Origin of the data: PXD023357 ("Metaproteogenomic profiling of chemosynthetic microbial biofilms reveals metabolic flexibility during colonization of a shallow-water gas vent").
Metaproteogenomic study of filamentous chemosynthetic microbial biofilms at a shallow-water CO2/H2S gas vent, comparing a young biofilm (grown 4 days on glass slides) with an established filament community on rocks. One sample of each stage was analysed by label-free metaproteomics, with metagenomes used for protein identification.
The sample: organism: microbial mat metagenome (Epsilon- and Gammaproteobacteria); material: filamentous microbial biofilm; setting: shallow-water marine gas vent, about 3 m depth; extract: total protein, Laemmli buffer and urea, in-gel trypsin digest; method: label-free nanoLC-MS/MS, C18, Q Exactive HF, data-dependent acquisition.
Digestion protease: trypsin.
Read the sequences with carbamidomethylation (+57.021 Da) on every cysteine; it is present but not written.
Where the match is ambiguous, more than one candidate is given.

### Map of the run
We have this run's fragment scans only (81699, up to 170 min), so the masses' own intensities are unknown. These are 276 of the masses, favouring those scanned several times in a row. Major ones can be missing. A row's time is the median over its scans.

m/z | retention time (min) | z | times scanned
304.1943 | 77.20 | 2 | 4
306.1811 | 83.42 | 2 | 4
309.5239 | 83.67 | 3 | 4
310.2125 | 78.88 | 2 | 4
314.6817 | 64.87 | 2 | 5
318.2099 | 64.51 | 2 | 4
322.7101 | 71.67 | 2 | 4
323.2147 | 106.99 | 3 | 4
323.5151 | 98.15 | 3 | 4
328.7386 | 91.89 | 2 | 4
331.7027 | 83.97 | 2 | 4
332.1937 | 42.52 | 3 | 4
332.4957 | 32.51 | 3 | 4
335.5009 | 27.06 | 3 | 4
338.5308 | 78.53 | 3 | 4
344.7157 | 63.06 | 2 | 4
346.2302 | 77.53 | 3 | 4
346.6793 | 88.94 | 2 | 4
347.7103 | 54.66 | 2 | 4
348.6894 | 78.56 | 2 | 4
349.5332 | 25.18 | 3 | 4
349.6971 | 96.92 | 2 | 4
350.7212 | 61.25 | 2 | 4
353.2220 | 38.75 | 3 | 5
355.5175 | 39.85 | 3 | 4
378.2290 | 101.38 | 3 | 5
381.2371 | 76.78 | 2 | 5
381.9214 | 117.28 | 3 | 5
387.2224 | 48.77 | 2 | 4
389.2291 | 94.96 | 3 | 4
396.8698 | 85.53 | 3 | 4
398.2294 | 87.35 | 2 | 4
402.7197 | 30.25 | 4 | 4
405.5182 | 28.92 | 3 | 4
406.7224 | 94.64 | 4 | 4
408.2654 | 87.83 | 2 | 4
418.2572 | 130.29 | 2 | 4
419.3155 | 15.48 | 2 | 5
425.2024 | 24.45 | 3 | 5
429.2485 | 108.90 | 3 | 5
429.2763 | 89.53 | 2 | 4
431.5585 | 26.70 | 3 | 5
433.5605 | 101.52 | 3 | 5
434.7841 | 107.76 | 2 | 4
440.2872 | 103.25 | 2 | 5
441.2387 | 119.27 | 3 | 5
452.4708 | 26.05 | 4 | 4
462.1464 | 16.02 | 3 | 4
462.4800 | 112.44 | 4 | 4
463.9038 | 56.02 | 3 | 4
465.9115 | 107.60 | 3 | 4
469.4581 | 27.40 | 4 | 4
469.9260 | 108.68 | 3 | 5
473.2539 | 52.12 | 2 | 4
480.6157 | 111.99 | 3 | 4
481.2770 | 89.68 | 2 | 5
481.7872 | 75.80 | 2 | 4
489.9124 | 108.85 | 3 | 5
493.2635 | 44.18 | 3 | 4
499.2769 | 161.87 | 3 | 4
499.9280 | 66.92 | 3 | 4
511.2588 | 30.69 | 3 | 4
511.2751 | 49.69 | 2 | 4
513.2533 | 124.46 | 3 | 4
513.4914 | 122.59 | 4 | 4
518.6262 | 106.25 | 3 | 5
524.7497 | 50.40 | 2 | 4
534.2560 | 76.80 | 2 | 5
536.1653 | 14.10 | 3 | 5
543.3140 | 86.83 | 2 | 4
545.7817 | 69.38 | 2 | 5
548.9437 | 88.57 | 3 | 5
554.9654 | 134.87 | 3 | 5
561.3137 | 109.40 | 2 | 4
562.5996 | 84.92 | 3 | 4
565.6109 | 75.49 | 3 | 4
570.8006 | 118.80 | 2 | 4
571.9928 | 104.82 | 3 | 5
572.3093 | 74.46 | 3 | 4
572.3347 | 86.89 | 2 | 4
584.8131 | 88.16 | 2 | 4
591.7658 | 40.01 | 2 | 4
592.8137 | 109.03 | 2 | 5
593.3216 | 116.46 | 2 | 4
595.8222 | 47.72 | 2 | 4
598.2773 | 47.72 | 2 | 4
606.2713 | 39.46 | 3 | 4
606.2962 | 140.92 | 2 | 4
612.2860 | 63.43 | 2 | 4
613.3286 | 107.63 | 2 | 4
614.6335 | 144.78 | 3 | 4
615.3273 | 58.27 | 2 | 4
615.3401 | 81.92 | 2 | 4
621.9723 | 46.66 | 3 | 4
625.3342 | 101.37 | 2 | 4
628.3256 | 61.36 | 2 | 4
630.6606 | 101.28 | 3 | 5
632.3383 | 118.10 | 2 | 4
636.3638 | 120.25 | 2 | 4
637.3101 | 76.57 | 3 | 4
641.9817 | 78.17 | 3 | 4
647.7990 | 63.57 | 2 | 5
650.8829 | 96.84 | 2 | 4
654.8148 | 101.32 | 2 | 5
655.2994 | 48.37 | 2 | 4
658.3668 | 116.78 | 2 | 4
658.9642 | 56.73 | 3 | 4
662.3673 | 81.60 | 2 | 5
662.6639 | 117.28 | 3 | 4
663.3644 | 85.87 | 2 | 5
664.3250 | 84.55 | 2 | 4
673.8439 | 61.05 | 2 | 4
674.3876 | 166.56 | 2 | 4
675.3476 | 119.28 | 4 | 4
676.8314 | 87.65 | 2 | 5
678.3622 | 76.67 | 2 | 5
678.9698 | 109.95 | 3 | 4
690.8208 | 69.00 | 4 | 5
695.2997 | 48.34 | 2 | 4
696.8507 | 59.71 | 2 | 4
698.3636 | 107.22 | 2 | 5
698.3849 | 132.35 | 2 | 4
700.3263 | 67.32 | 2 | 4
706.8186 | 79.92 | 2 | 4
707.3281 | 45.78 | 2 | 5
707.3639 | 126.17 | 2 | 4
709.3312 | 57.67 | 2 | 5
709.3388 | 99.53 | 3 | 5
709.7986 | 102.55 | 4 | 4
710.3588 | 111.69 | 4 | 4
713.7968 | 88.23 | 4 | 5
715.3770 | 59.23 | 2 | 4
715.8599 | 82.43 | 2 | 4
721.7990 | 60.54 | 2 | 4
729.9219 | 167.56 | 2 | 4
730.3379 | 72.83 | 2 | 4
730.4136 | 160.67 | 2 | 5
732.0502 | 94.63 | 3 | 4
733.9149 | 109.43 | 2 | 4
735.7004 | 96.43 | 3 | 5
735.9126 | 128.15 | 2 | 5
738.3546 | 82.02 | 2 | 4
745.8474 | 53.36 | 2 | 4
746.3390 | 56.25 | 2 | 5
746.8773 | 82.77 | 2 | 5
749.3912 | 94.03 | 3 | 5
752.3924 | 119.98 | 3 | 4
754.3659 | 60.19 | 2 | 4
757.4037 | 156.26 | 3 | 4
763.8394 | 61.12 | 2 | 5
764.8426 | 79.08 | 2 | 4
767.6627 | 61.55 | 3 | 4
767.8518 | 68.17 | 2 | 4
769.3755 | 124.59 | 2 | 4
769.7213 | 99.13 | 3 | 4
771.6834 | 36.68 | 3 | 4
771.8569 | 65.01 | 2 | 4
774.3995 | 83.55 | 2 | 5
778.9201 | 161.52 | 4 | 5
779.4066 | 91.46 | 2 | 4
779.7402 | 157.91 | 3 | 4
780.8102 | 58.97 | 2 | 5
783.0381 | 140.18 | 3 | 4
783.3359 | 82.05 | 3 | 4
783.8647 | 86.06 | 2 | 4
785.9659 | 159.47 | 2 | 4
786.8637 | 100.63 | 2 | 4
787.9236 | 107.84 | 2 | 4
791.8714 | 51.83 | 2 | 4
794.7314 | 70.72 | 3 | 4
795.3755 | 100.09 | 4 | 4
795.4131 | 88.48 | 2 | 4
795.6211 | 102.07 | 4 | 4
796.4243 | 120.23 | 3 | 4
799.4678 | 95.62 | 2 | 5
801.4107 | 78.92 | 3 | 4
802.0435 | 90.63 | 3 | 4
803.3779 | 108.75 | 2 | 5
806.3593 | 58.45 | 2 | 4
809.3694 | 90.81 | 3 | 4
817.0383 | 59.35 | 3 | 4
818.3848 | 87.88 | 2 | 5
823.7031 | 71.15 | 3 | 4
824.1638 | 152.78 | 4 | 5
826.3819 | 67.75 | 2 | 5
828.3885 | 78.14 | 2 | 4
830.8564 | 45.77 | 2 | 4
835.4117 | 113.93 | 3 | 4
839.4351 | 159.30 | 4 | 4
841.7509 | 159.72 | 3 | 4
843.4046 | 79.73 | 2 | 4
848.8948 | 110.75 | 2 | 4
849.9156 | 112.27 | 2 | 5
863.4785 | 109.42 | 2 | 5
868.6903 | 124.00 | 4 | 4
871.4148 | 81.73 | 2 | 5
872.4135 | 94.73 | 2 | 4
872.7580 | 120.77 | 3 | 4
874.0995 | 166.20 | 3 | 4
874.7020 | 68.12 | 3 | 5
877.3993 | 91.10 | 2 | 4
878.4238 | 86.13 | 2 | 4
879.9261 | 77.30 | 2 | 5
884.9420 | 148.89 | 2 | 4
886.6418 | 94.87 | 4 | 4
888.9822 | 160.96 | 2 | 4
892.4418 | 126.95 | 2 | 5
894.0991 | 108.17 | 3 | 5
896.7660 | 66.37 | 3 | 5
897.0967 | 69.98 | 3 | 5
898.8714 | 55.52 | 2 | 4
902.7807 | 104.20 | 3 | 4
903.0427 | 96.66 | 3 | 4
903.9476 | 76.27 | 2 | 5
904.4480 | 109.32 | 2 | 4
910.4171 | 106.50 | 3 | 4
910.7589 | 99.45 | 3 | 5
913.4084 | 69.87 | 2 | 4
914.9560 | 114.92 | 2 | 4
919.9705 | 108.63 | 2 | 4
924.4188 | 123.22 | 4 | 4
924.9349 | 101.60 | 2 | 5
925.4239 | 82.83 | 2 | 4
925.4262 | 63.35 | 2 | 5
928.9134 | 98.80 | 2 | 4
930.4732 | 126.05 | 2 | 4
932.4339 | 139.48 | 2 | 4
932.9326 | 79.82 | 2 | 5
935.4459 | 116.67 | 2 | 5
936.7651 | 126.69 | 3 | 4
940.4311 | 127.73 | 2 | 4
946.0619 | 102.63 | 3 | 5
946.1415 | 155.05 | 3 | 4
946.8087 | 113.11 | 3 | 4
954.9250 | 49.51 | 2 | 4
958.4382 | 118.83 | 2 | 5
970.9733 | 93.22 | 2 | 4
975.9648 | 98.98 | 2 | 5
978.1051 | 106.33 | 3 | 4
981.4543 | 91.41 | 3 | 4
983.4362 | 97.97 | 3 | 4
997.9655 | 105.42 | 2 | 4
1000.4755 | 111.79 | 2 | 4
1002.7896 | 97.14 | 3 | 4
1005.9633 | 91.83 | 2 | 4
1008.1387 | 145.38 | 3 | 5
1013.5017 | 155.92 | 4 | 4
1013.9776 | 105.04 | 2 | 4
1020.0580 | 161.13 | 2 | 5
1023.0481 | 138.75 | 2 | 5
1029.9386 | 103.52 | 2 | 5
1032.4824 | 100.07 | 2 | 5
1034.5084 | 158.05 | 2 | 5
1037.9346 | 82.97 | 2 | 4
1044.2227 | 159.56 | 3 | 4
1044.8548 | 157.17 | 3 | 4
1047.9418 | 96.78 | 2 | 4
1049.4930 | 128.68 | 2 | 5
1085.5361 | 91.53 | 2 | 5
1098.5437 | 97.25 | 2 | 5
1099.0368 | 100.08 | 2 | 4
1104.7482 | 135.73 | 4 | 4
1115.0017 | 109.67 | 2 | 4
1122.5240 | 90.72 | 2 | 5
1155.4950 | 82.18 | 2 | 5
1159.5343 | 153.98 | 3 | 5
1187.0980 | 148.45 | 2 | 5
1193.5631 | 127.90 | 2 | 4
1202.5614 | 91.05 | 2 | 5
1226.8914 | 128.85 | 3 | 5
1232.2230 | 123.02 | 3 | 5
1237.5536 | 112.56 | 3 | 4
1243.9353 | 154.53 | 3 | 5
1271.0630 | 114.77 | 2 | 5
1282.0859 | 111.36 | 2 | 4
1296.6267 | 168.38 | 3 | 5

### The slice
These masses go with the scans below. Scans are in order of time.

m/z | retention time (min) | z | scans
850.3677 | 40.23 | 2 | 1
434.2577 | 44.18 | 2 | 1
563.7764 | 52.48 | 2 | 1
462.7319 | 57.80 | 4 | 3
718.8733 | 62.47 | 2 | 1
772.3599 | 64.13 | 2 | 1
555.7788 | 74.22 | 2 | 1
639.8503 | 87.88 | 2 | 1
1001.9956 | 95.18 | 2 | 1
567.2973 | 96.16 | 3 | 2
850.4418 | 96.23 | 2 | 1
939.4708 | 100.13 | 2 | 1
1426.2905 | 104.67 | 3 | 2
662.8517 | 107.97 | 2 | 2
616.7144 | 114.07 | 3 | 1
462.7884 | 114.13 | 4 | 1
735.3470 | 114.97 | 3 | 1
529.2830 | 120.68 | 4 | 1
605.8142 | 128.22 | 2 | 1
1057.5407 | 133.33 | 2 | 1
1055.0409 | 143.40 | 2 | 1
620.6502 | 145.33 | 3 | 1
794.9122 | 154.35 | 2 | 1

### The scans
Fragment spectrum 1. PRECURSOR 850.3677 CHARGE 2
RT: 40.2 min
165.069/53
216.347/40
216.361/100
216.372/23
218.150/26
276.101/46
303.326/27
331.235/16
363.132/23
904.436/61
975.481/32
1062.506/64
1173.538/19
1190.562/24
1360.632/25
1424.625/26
Candidates, best first:
#1 M(+15.99)QSM(+15.99)QSASDNAGELAK, probability 99%
Ions assigned:
mz,ion
218.15,y2
276.10,b2
331.24,y3
363.13,b3
904.44,y9
975.48,y10
1062.51,y11
1173.54,y12-NH3
1190.56,y12
1360.63,y14-CH4SO
1424.63,y14

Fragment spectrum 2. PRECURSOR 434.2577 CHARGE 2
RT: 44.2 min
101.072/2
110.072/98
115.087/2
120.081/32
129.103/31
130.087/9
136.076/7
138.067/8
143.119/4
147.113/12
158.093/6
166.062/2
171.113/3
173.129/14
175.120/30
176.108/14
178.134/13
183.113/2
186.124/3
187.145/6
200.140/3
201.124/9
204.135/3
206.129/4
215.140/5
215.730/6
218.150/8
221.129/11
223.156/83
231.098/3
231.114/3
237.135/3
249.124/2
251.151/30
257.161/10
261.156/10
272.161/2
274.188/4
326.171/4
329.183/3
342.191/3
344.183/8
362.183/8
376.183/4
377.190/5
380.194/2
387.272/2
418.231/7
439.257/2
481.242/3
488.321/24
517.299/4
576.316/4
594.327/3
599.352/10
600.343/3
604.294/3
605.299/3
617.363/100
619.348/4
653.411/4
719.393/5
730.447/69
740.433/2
Candidates, best first:
#1 HLETLVR, probability 99%
Ions assigned:
mz,ion
110.07,H immonium
158.09,y1-NH3
175.12,y1
187.15,int(TL-CO)
215.14,int(TL)
223.16,a2
231.10,int(ET)
251.15,b2
257.16,y2-NH3
274.19,y2
326.17,int(LET-H2O)
344.18,int(LET)
362.18,b3-H2O
380.19,b3
387.27,y3
481.24,b4
488.32,y4
576.32,b5-H2O
594.33,b5
599.35,y5-H2O
600.34,y5-NH3
617.36,y5
730.45,y6

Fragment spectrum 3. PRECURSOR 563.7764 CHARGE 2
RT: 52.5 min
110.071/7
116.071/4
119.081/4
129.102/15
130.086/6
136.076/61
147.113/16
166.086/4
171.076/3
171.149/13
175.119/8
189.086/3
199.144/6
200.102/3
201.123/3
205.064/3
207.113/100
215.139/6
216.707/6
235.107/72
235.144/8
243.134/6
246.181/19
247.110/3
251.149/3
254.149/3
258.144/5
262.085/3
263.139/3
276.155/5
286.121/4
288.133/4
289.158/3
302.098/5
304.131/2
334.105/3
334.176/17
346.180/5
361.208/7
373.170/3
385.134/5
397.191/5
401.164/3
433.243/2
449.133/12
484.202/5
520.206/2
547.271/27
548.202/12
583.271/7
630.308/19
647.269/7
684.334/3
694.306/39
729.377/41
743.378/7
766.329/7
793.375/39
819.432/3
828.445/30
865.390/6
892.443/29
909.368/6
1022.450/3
Candidates, best first:
#1 AYVVM(+15.99)GEDVK, probability 99%
Ions assigned:
mz,ion
129.10,y1-H2O
130.09,y1-NH3
136.08,Y immonium
147.11,y1
171.15,int(VV-CO)
199.14,int(VV)
205.06,int(M(+15.99)G)
207.11,a2
235.11,b2
235.14,int(YV-CO)
246.18,y2
247.11,int(VM(+15.99))
263.14,int(YV)
302.10,int(GED)
304.13,int(VM(+15.99)G)
334.11,int(M(+15.99)GE)
334.18,b3
346.18,int(VVM(+15.99))
361.21,y3
397.19,y7(2+)
401.16,int(GEDV)
433.24,b4
449.13,int(M(+15.99)GED)
547.27,y5
630.31,y6-CH4SO
694.31,y6
729.38,y7-CH4SO
793.38,y7
828.45,y8-CH4SO
892.44,y8

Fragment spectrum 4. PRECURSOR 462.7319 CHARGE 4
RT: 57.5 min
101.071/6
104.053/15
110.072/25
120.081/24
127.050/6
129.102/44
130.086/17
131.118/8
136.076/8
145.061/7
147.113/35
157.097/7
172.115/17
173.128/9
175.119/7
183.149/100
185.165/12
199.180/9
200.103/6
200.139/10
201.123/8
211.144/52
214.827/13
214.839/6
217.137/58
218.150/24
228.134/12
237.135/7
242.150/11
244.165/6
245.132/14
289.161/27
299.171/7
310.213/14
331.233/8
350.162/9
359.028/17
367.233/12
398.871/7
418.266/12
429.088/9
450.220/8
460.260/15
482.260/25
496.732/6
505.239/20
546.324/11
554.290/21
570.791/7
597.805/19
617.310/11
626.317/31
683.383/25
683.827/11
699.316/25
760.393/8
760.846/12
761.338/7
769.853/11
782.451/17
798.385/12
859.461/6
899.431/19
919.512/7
Candidates, best first:
#1 VYANM(+15.99)IIQTVGHTDNR, probability 90%
Ions assigned:
mz,ion
101.07,Q immonium
104.05,M immonium
110.07,H immonium
136.08,Y immonium
175.12,y1
245.13,b2-H2O
289.16,y2
350.16,y6(2+)
450.22,y8(2+)
505.24,y4
570.79,y10(2+)
699.32,y6
798.39,y7
899.43,y8

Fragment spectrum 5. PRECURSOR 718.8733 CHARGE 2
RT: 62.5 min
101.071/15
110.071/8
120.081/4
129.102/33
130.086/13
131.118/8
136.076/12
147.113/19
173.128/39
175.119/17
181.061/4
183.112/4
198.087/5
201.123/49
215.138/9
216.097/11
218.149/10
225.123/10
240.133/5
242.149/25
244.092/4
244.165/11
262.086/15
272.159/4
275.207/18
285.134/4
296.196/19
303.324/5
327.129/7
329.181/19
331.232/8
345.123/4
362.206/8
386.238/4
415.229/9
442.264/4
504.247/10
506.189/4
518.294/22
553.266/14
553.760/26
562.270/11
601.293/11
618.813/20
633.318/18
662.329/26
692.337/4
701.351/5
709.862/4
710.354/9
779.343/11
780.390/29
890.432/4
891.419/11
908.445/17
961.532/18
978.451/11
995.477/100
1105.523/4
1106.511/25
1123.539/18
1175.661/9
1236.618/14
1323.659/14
Candidates, best first:
#1 ISLQSQFDNEKK, probability 99%
Ions assigned:
mz,ion
101.07,Q immonium
120.08,F immonium
129.10,y1-H2O
130.09,y1-NH3
147.11,y1
173.13,a2
183.11,b2-H2O
198.09,int(QS-H2O)
201.12,b2
216.10,int(QS)
242.15,int(LQ)
244.09,int(NE)
275.21,y2
296.20,b3-H2O
329.18,int(SLQ)
386.24,y3-H2O
442.26,b4
506.19,int(FDNE)
518.29,y4
553.27,y9-H2O(2+)
553.76,y9-NH3(2+)
562.27,y9(2+)
618.81,y10(2+)
633.32,y5
662.33,y11(2+)
709.86,parent-H2O(2+)
710.35,parent-NH3(2+)
780.39,y6
890.43,y7-H2O
891.42,y7-NH3
908.45,y7
978.45,y8-NH3
995.48,y8
1105.52,y9-H2O
1106.51,y9-NH3
1123.54,y9
1236.62,y10
1323.66,y11

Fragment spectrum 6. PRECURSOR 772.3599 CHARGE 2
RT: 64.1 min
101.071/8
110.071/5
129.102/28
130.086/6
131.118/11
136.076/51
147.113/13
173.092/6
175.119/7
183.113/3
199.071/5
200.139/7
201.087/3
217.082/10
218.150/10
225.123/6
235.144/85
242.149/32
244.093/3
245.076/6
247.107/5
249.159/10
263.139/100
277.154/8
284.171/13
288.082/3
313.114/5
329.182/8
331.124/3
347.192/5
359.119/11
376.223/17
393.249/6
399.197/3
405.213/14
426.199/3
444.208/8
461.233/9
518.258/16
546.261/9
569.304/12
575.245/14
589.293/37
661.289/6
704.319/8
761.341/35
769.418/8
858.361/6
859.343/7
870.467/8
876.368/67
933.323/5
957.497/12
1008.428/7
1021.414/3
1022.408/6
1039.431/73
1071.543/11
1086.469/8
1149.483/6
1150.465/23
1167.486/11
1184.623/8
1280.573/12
Candidates, best first: no peptide assigned

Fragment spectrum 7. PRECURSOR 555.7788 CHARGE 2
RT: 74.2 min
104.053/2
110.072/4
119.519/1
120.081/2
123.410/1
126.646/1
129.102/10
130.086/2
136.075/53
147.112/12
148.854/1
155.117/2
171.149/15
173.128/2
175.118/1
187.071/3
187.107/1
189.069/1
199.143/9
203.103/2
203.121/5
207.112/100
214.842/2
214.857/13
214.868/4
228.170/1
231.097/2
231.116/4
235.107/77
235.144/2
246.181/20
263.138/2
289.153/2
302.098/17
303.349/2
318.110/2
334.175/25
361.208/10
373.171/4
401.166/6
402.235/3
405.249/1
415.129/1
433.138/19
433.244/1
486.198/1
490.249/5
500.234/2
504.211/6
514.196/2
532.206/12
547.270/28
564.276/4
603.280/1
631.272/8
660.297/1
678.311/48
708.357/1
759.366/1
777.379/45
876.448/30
Relative to scan 3, the neutral mass is about 16.00 Da lighter. Shared peaks include that scan's b2, b3, b4, y1, y2, y3 and y5. Moved by the same mass: scan 3's y6 to 678.31, y7 to 777.38, y8 to 876.45.
Candidates, best first:
#1 AYVVMGEDVK, probability 99%
Ions assigned:
mz,ion
104.05,M immonium
129.10,y1-H2O
130.09,y1-NH3
136.08,Y immonium
147.11,y1
171.15,int(VV-CO)
187.07,int(GE)
189.07,int(MG)
199.14,int(VV)
203.12,int(VM-CO)
207.11,a2
228.17,y2-H2O
231.12,int(VM)
235.11,b2
235.14,int(YV-CO)
246.18,y2
263.14,int(YV)
302.10,int(GED)
318.11,int(MGE)
334.18,b3
361.21,y3
401.17,int(GEDV)
405.25,a4
433.14,int(MGED)
433.24,b4
490.25,y4
547.27,y5
660.30,y6-H2O
678.31,y6
759.37,y7-H2O
777.38,y7
876.45,y8

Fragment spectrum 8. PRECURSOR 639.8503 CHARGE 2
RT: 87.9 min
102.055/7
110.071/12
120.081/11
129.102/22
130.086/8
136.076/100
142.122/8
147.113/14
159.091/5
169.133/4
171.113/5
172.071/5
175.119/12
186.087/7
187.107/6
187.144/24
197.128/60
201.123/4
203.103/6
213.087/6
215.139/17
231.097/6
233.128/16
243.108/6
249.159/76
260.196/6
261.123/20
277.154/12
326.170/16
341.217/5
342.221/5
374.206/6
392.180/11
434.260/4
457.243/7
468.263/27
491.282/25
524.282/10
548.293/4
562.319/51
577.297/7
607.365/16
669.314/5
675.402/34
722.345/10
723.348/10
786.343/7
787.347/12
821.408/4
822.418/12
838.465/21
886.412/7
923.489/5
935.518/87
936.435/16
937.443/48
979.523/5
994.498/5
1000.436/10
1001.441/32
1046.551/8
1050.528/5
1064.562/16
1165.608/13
Candidates, best first:
#1 ITEPYIAGSSLK, probability 99%
Ions assigned:
mz,ion
102.06,E immonium
129.10,y1-H2O
130.09,y1-NH3
136.08,Y immonium
147.11,y1
187.14,a2
197.13,b2-H2O
201.12,int(SL)
203.10,int(TE-CO)
213.09,int(TE-H2O)
215.14,b2
231.10,int(TE)
233.13,int(PY-CO)
249.16,int(YI-CO)
260.20,y2
261.12,int(PY)
277.15,int(YI)
326.17,b3-H2O
374.21,int(PYI)
434.26,y4
468.26,y9(2+)
491.28,y5
562.32,y6
675.40,y7
838.47,y8
935.52,y9
1046.55,y10-H2O
1064.56,y10
1165.61,y11

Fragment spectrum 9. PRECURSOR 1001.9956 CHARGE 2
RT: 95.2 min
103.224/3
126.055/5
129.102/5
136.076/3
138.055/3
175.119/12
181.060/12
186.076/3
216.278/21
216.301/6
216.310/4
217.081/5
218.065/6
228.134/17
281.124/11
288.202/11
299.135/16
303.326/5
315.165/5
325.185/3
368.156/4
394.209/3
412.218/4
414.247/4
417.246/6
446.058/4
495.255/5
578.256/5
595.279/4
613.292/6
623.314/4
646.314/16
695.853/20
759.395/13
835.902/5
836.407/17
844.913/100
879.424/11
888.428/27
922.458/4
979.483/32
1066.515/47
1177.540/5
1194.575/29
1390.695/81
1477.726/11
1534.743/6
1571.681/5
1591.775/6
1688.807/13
Candidates, best first:
#1 INSPGGSPVQSGYINDEIR, probability 99%
Ions assigned:
mz,ion
136.08,Y immonium
175.12,y1
228.13,b2
281.12,int(NSP-H2O)
288.20,y2
299.14,int(NSP)
315.17,b3
325.19,int(PVQ)
394.21,b4-H2O
412.22,b4
417.25,y3
495.26,int(PGGSPV)
595.28,b7-H2O
613.29,b7
646.31,y5
695.85,y12(2+)
759.40,y6
835.90,y16-H2O(2+)
836.41,y16-NH3(2+)
844.91,y16(2+)
879.42,y17-H2O(2+)
888.43,y17(2+)
922.46,y7
979.48,y8
1066.52,y9
1177.54,y10-NH3
1194.58,y10
1390.70,y12
1477.73,y13
1534.74,y14
1591.78,y15
1688.81,y16

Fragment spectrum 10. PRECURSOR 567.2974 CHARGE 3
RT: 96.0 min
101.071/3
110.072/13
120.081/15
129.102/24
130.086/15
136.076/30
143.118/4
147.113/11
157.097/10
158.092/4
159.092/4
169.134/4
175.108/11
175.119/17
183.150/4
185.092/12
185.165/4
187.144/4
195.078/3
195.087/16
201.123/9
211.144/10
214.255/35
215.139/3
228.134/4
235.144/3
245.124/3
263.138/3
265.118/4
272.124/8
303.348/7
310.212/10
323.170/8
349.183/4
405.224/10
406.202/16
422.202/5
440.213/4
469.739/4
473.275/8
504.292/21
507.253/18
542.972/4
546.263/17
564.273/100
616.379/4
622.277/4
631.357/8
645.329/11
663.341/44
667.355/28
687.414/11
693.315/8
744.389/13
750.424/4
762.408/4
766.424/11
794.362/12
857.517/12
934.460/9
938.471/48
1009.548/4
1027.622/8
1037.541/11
Candidates, best first:
#1 GHPLVYVGDVVGTGSSR, probability 99%
Ions assigned:
mz,ion
110.07,H immonium
129.10,int(VG-CO)
136.08,Y immonium
157.10,int(VG)
158.09,y1-NH3
175.12,y1
183.15,int(PL-CO)
195.09,b2
211.14,int(PL)
235.14,int(VY-CO)
245.12,y2-NH3
263.14,int(VY)
272.12,int(VGD)
310.21,int(PLV)
323.17,y7-H2O(2+)
349.18,y3
405.22,b4
406.20,y4
469.74,b9(2+)
473.28,int(PLVY)
504.29,b5
507.25,y5
546.26,y6-H2O
564.27,y6
645.33,y7-H2O
663.34,y7
667.36,b6
762.41,y8
766.42,b7
934.46,y10
938.47,b9
1009.55,a10
1037.54,b10

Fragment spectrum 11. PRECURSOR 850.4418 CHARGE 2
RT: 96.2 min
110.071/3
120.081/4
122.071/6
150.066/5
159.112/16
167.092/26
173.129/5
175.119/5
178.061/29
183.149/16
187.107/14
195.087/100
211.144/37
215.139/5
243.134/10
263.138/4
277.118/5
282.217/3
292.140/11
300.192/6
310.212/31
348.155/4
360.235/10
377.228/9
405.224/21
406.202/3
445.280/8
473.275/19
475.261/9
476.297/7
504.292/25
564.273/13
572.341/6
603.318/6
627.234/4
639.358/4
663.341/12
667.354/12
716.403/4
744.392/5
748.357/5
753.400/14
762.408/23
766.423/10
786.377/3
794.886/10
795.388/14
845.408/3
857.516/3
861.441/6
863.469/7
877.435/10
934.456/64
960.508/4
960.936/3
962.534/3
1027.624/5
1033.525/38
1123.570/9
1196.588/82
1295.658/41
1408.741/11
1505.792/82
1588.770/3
The same neutral mass as scan 10, in a different charge state and at about the same time. The peaks in common include scan 10's b6, b7, y1, y4, y6, y7, y8 and y10.
Candidates, best first:
#1 GHPLVYVGDVVGTGSSR, probability 99%
Ions assigned:
mz,ion
110.07,H immonium
167.09,a2
175.12,y1
183.15,int(PL-CO)
195.09,b2
211.14,int(PL)
263.14,int(VY)
292.14,b3
310.21,int(PLV)
377.23,a4
405.22,b4
406.20,y4
473.28,int(PLVY)
476.30,a5
504.29,b5
564.27,y6
572.34,int(PLVYV)
639.36,a6
663.34,y7
667.35,b6
744.39,y8-H2O
753.40,y15(2+)
762.41,y8
766.42,b7
877.44,y9
934.46,y10
1033.53,y11
1196.59,y12
1295.66,y13
1408.74,y14
1505.79,y15
Likely also present: FEAEVYVLSKDEGGR (2+, m/z 849.92): b2 277.12, b3 348.16, y7 748.36, y8 861.44, y9 960.51, y10 1123.57

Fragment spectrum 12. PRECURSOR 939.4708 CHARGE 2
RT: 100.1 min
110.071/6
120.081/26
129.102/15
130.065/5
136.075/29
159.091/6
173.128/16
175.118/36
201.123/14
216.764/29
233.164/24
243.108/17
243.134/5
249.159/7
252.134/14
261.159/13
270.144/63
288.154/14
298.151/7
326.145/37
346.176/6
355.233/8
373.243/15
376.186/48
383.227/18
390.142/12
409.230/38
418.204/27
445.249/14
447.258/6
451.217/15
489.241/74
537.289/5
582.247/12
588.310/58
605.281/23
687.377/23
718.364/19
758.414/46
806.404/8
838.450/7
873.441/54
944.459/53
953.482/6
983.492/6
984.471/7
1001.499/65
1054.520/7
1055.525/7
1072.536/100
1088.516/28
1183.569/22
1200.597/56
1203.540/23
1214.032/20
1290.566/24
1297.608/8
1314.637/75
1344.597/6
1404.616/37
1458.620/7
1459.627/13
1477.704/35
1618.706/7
Candidates, best first:
#1 ISSLYNQAQDAVVANER, probability 99%
Ions assigned:
mz,ion
136.08,Y immonium
173.13,a2
175.12,y1
201.12,b2
243.11,int(NQ)
270.14,b3-H2O
288.15,b3
383.23,b4-H2O
418.20,y3
451.22,int(SSLY)
489.24,y4
588.31,y5
687.38,y6
758.41,y7
806.40,b7
873.44,y8
983.49,y9-H2O
984.47,y9-NH3
1001.50,y9
1054.52,y10-H2O
1055.53,y10-H2O iso1
1072.54,y10
1183.57,y11-NH3
1200.60,y11
1297.61,y12-NH3
1314.64,y12
1477.70,y13

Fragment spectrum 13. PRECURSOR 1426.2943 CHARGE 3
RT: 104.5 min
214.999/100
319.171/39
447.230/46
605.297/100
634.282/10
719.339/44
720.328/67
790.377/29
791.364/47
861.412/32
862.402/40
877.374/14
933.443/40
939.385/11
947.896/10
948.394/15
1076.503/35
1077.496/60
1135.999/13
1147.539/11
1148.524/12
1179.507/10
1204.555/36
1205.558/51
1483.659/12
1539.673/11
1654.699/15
Candidates, best first: unidentified

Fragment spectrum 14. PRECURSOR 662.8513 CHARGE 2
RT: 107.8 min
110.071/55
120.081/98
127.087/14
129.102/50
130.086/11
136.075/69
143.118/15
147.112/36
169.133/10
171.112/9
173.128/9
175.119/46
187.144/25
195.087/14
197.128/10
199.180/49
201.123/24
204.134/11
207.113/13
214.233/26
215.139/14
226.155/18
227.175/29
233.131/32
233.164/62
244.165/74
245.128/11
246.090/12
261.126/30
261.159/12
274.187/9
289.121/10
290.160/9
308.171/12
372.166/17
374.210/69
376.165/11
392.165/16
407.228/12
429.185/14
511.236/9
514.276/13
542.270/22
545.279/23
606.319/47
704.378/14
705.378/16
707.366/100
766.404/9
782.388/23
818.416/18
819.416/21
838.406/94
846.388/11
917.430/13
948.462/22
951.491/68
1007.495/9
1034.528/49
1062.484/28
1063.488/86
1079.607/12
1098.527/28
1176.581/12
Candidates, best first:
#1 LIM(+15.99)LMTGSSSIR, probability 99%
Ions assigned:
mz,ion
175.12,y1
199.18,a2
227.18,b2
374.21,b3
392.17,int(M(+15.99)LM)
606.32,y6
707.37,y7
838.41,y8
951.49,y9
1034.53,y10-CH4SO
1098.53,y10

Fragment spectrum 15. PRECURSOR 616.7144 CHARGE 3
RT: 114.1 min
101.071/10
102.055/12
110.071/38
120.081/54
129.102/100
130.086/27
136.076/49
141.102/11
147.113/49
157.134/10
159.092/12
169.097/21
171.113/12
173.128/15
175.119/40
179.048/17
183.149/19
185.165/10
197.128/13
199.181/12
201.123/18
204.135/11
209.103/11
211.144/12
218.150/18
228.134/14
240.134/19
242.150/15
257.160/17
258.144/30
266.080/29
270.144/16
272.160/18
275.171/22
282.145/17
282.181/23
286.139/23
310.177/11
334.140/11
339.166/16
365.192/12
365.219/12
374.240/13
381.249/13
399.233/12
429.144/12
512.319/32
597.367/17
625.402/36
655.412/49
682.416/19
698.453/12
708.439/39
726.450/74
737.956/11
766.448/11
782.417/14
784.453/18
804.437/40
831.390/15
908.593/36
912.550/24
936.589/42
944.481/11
Candidates, best first:
#1 RIEILTPIKEPVLAQK, probability 99%
Ions assigned:
mz,ion
101.07,Q immonium
102.06,E immonium
129.10,y1-H2O
130.09,y1-NH3
147.11,y1
257.16,y2-H2O
258.14,y2-NH3
275.17,y2
381.25,int(PVLA)
399.23,b3
512.32,b4
597.37,b10(2+)
625.40,b5
655.41,y6
698.45,a6
708.44,b6-H2O
726.45,b6
766.45,y7-H2O
784.45,y7
908.59,a8
912.55,y8
936.59,b8

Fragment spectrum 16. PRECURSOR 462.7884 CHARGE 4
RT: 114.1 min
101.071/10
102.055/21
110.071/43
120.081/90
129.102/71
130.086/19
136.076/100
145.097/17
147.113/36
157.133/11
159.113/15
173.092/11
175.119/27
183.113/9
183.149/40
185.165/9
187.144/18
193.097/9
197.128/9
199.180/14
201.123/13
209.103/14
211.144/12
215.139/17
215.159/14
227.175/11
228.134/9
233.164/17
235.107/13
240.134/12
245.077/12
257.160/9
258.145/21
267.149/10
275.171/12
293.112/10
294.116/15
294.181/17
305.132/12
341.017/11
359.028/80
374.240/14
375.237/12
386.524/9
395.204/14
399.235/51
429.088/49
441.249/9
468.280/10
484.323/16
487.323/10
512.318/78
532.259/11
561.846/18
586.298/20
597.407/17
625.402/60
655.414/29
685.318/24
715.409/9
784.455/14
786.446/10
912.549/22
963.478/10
Same neutral mass as scan 15, at another charge and at about the same time. Shared peaks include scan 15's b3, b4, b5, y1, y2, y6, y7 and y8.
Candidates, best first:
#1 RIEILTPIKEPVLAQK, probability 99%
Ions assigned:
mz,ion
101.07,Q immonium
102.06,E immonium
129.10,y1-H2O
130.09,y1-NH3
147.11,y1
257.16,y2-H2O
258.15,y2-NH3
275.17,y2
399.24,b3
468.28,int(PIKE)
484.32,a4
512.32,b4
561.85,y10(2+)
597.41,a5
625.40,b5
655.41,y6
784.46,y7
912.55,y8

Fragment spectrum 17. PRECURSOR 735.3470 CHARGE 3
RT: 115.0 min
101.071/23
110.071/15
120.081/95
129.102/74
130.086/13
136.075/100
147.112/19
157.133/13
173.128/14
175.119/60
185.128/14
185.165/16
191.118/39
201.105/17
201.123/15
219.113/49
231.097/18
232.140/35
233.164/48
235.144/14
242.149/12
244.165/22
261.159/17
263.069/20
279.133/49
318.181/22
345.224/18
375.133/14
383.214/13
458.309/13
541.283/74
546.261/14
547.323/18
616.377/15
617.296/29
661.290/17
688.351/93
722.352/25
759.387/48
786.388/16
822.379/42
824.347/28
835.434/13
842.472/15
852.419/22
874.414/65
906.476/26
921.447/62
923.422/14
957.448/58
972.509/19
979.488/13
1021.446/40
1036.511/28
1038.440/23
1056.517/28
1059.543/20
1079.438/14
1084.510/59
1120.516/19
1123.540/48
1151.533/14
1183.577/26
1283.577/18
Candidates, best first:
#1 QYAALCDIYVMDAFGTAHR with an M+2 precursor, probability 85%
#2 something else, probability 15%
Ions assigned:
mz,ion
101.07,a1
110.07,H immonium
120.08,F immonium
136.08,Y immonium
175.12,y1
383.21,y3
541.28,y5
688.35,y6
759.39,y7
874.41,y8

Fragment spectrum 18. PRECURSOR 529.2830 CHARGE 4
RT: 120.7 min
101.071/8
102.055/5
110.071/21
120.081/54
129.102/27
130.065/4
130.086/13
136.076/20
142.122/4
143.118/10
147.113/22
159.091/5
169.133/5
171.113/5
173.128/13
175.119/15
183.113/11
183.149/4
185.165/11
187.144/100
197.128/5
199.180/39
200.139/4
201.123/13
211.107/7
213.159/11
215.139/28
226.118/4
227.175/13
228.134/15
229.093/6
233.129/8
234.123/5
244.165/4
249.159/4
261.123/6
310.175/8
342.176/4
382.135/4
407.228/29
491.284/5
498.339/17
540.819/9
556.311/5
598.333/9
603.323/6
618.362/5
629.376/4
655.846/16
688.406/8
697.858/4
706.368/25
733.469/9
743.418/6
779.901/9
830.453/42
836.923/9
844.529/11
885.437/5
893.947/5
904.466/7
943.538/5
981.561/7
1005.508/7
Candidates, best first:
#1 LLVN(+0.98)NFTDDVHRPALPYK with an M+1 precursor, probability 75%
#2 LLVNN(+0.98)FTDDVHRPALPYK with an M+1 precursor, probability 10%
#3 something else, probability 15%
Ions assigned for the first candidate:
mz,ion
110.07,H immonium
120.08,F immonium
129.10,y1-H2O
130.09,y1-NH3
136.08,Y immonium
147.11,y1
185.17,int(LV-CO)
199.18,a2
213.16,int(LV)
227.18,b2
233.13,int(PY-CO)
261.12,int(PY)
310.18,y2
407.23,y3
491.28,y8(2+)
540.82,y9(2+)
598.33,y10(2+)
655.85,y11(2+)
688.41,y6
697.86,y12-NH3(2+)
706.37,y12(2+)
779.90,y13(2+)
836.92,y14(2+)
885.44,y15-H2O(2+)
981.56,y8

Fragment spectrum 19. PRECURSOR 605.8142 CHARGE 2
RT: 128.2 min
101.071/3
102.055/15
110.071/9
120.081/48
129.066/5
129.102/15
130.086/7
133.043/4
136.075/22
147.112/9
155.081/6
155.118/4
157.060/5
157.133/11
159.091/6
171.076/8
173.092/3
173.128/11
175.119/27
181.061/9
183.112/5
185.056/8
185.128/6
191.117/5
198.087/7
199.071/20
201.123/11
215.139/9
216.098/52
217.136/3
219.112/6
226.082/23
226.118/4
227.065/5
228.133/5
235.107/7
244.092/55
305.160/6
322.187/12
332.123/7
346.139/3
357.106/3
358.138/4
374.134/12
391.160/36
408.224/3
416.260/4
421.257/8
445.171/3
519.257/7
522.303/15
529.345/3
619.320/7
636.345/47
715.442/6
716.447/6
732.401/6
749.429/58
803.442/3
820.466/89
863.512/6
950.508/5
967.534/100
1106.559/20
Candidates, best first:
#1 NEFALNTVFR, probability 99%
Ions assigned:
mz,ion
102.06,E immonium
120.08,F immonium
157.13,int(AL-CO)
173.13,int(TV-CO)
175.12,y1
183.11,int(TV-H2O)
185.13,int(AL)
191.12,int(FA-CO)
201.12,int(TV)
216.10,a2
219.11,int(FA)
226.08,b2-H2O
227.07,b2-NH3
228.13,int(LN)
244.09,b2
305.16,y2-NH3
322.19,y2
374.13,b3-NH3
391.16,b3
421.26,y3
445.17,b4-NH3
522.30,y4
619.32,y5-NH3
636.35,y5
732.40,y6-NH3
749.43,y6
803.44,y7-NH3
820.47,y7
950.51,y8-NH3
967.53,y8

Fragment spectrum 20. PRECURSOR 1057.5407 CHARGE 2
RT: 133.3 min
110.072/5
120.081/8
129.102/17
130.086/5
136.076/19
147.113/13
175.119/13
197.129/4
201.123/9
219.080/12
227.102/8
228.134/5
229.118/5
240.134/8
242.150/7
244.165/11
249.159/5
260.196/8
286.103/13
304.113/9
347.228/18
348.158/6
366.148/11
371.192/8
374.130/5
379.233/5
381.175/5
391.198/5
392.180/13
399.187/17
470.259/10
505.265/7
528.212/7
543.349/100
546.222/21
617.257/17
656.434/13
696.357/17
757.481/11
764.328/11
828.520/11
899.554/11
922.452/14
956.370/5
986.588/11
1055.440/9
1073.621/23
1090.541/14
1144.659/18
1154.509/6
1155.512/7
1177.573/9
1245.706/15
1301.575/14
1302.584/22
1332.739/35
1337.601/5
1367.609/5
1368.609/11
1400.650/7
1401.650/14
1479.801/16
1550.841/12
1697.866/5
Candidates, best first:
#1 ESSIM(+15.99)AFSTASSAATLPVSLK, probability 99%
Ions assigned:
mz,ion
120.08,F immonium
129.10,y1-H2O
130.09,y1-NH3
147.11,y1
197.13,int(PV)
201.12,int(SI)
219.08,int(M(+15.99)A)
260.20,y2
286.10,b3-H2O
304.11,b3
347.23,y3
348.16,int(SIM(+15.99))
366.15,int(M(+15.99)AF)
399.19,b4-H2O
543.35,y5
546.22,b5-H2O
617.26,b6-H2O
656.43,y6
757.48,y7
764.33,b7-H2O
828.52,y8
899.55,y9
986.59,y10
1073.62,y11
1144.66,y12
1245.71,y13
1332.74,y14
1479.80,y15
1550.84,y16
1697.87,y17

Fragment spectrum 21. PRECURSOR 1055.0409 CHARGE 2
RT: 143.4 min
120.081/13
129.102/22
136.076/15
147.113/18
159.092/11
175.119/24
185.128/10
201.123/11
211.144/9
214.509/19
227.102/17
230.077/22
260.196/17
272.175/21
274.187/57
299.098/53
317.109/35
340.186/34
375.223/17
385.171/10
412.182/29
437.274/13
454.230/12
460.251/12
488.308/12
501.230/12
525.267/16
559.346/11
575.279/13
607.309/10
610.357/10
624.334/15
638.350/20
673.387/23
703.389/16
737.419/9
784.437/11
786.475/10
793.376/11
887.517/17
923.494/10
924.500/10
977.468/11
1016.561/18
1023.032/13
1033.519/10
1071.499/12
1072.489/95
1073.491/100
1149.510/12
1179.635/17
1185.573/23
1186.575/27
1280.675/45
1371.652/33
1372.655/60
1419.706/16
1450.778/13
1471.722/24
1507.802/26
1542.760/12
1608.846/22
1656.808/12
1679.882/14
Candidates, best first:
#1 DNSLATGGITYETLNALSVGL, probability 99%
Ions assigned:
mz,ion
136.08,Y immonium
230.08,b2
299.10,b3-H2O
317.11,b3
375.22,y4
412.18,b4-H2O
488.31,y5
501.23,b5
559.35,y6
673.39,y7
786.48,y8
887.52,y9
1016.56,y10
1179.64,y11
1280.68,y12
1450.78,y14
1507.80,y15
1608.85,y16
1679.88,y17

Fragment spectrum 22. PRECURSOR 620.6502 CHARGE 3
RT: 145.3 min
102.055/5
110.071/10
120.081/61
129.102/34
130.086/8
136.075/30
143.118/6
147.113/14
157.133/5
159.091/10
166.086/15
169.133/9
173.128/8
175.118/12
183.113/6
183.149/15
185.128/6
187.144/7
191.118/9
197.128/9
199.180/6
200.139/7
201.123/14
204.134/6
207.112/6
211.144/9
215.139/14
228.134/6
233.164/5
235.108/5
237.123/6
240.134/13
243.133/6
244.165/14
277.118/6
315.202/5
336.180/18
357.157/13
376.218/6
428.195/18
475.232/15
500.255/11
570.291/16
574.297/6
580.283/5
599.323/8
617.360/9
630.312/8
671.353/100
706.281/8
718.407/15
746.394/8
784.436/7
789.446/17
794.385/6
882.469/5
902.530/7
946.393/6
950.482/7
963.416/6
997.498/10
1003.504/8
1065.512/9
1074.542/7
Candidates, best first:
#1 WFEENLSGLIPVCAPK, probability 99%
Ions assigned:
mz,ion
102.06,E immonium
120.08,F immonium
129.10,y1-H2O
130.09,y1-NH3
147.11,y1
159.09,W immonium
244.17,y2
315.20,y3
336.18,y6(2+)
357.16,int(PVC)
428.20,int(PVCA)
475.23,y4
574.30,y5
671.35,y6
706.28,b5
784.44,y7
946.39,b8-NH3
963.42,b8

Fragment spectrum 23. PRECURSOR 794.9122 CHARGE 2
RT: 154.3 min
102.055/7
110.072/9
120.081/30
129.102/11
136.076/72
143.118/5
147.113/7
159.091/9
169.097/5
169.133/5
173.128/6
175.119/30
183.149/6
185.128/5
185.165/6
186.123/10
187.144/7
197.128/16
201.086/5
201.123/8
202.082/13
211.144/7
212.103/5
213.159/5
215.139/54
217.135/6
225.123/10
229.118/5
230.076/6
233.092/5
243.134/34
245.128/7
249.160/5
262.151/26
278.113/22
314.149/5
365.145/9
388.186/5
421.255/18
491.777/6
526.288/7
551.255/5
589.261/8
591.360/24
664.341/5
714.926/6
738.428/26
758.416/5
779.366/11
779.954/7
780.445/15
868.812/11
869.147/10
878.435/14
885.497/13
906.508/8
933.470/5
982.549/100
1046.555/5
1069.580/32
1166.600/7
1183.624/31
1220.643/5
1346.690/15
Candidates, best first:
#1 ELYNSPFFGLFVR, probability 99%
Ions assigned:
mz,ion
102.06,a1
120.08,F immonium
136.08,Y immonium
175.12,y1
202.08,int(NS)
215.14,a2
217.14,int(PF-CO)
225.12,b2-H2O
243.13,b2
245.13,int(PF)
278.11,int(YN)
365.15,int(YNS)
388.19,b3-H2O
421.26,y3
491.78,y8(2+)
526.29,y9-H2O(2+)
589.26,b5-H2O
591.36,y5
738.43,y6
885.50,y7
982.55,y8
1069.58,y9
1166.60,y10-NH3
1183.62,y10
1346.69,y11

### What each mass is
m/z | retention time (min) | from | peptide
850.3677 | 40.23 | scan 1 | M(+15.99)QSM(+15.99)QSASDNAGELAK
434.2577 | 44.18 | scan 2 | HLETLVR
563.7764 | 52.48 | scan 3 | AYVVM(+15.99)GEDVK
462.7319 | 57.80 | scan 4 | VYANM(+15.99)IIQTVGHTDNR
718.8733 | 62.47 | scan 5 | ISLQSQFDNEKK
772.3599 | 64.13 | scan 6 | unknown
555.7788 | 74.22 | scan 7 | AYVVMGEDVK
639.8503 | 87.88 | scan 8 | ITEPYIAGSSLK
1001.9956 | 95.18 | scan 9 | INSPGGSPVQSGYINDEIR
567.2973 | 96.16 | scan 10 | GHPLVYVGDVVGTGSSR
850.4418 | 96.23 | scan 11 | GHPLVYVGDVVGTGSSR
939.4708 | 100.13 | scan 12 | ISSLYNQAQDAVVANER
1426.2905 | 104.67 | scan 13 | unknown
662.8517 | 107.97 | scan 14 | LIM(+15.99)LMTGSSSIR
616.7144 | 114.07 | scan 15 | RIEILTPIKEPVLAQK
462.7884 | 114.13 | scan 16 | RIEILTPIKEPVLAQK
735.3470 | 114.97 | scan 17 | QYAALCDIYVMDAFGTAHR with an M+2 precursor
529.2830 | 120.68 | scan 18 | LLVN(+0.98)NFTDDVHRPALPYK with an M+1 precursor (uncertain)
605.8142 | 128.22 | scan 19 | NEFALNTVFR
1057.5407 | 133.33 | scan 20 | ESSIM(+15.99)AFSTASSAATLPVSLK
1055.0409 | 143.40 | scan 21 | DNSLATGGITYETLNALSVGL
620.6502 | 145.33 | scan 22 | WFEENLSGLIPVCAPK
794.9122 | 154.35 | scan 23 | ELYNSPFFGLFVR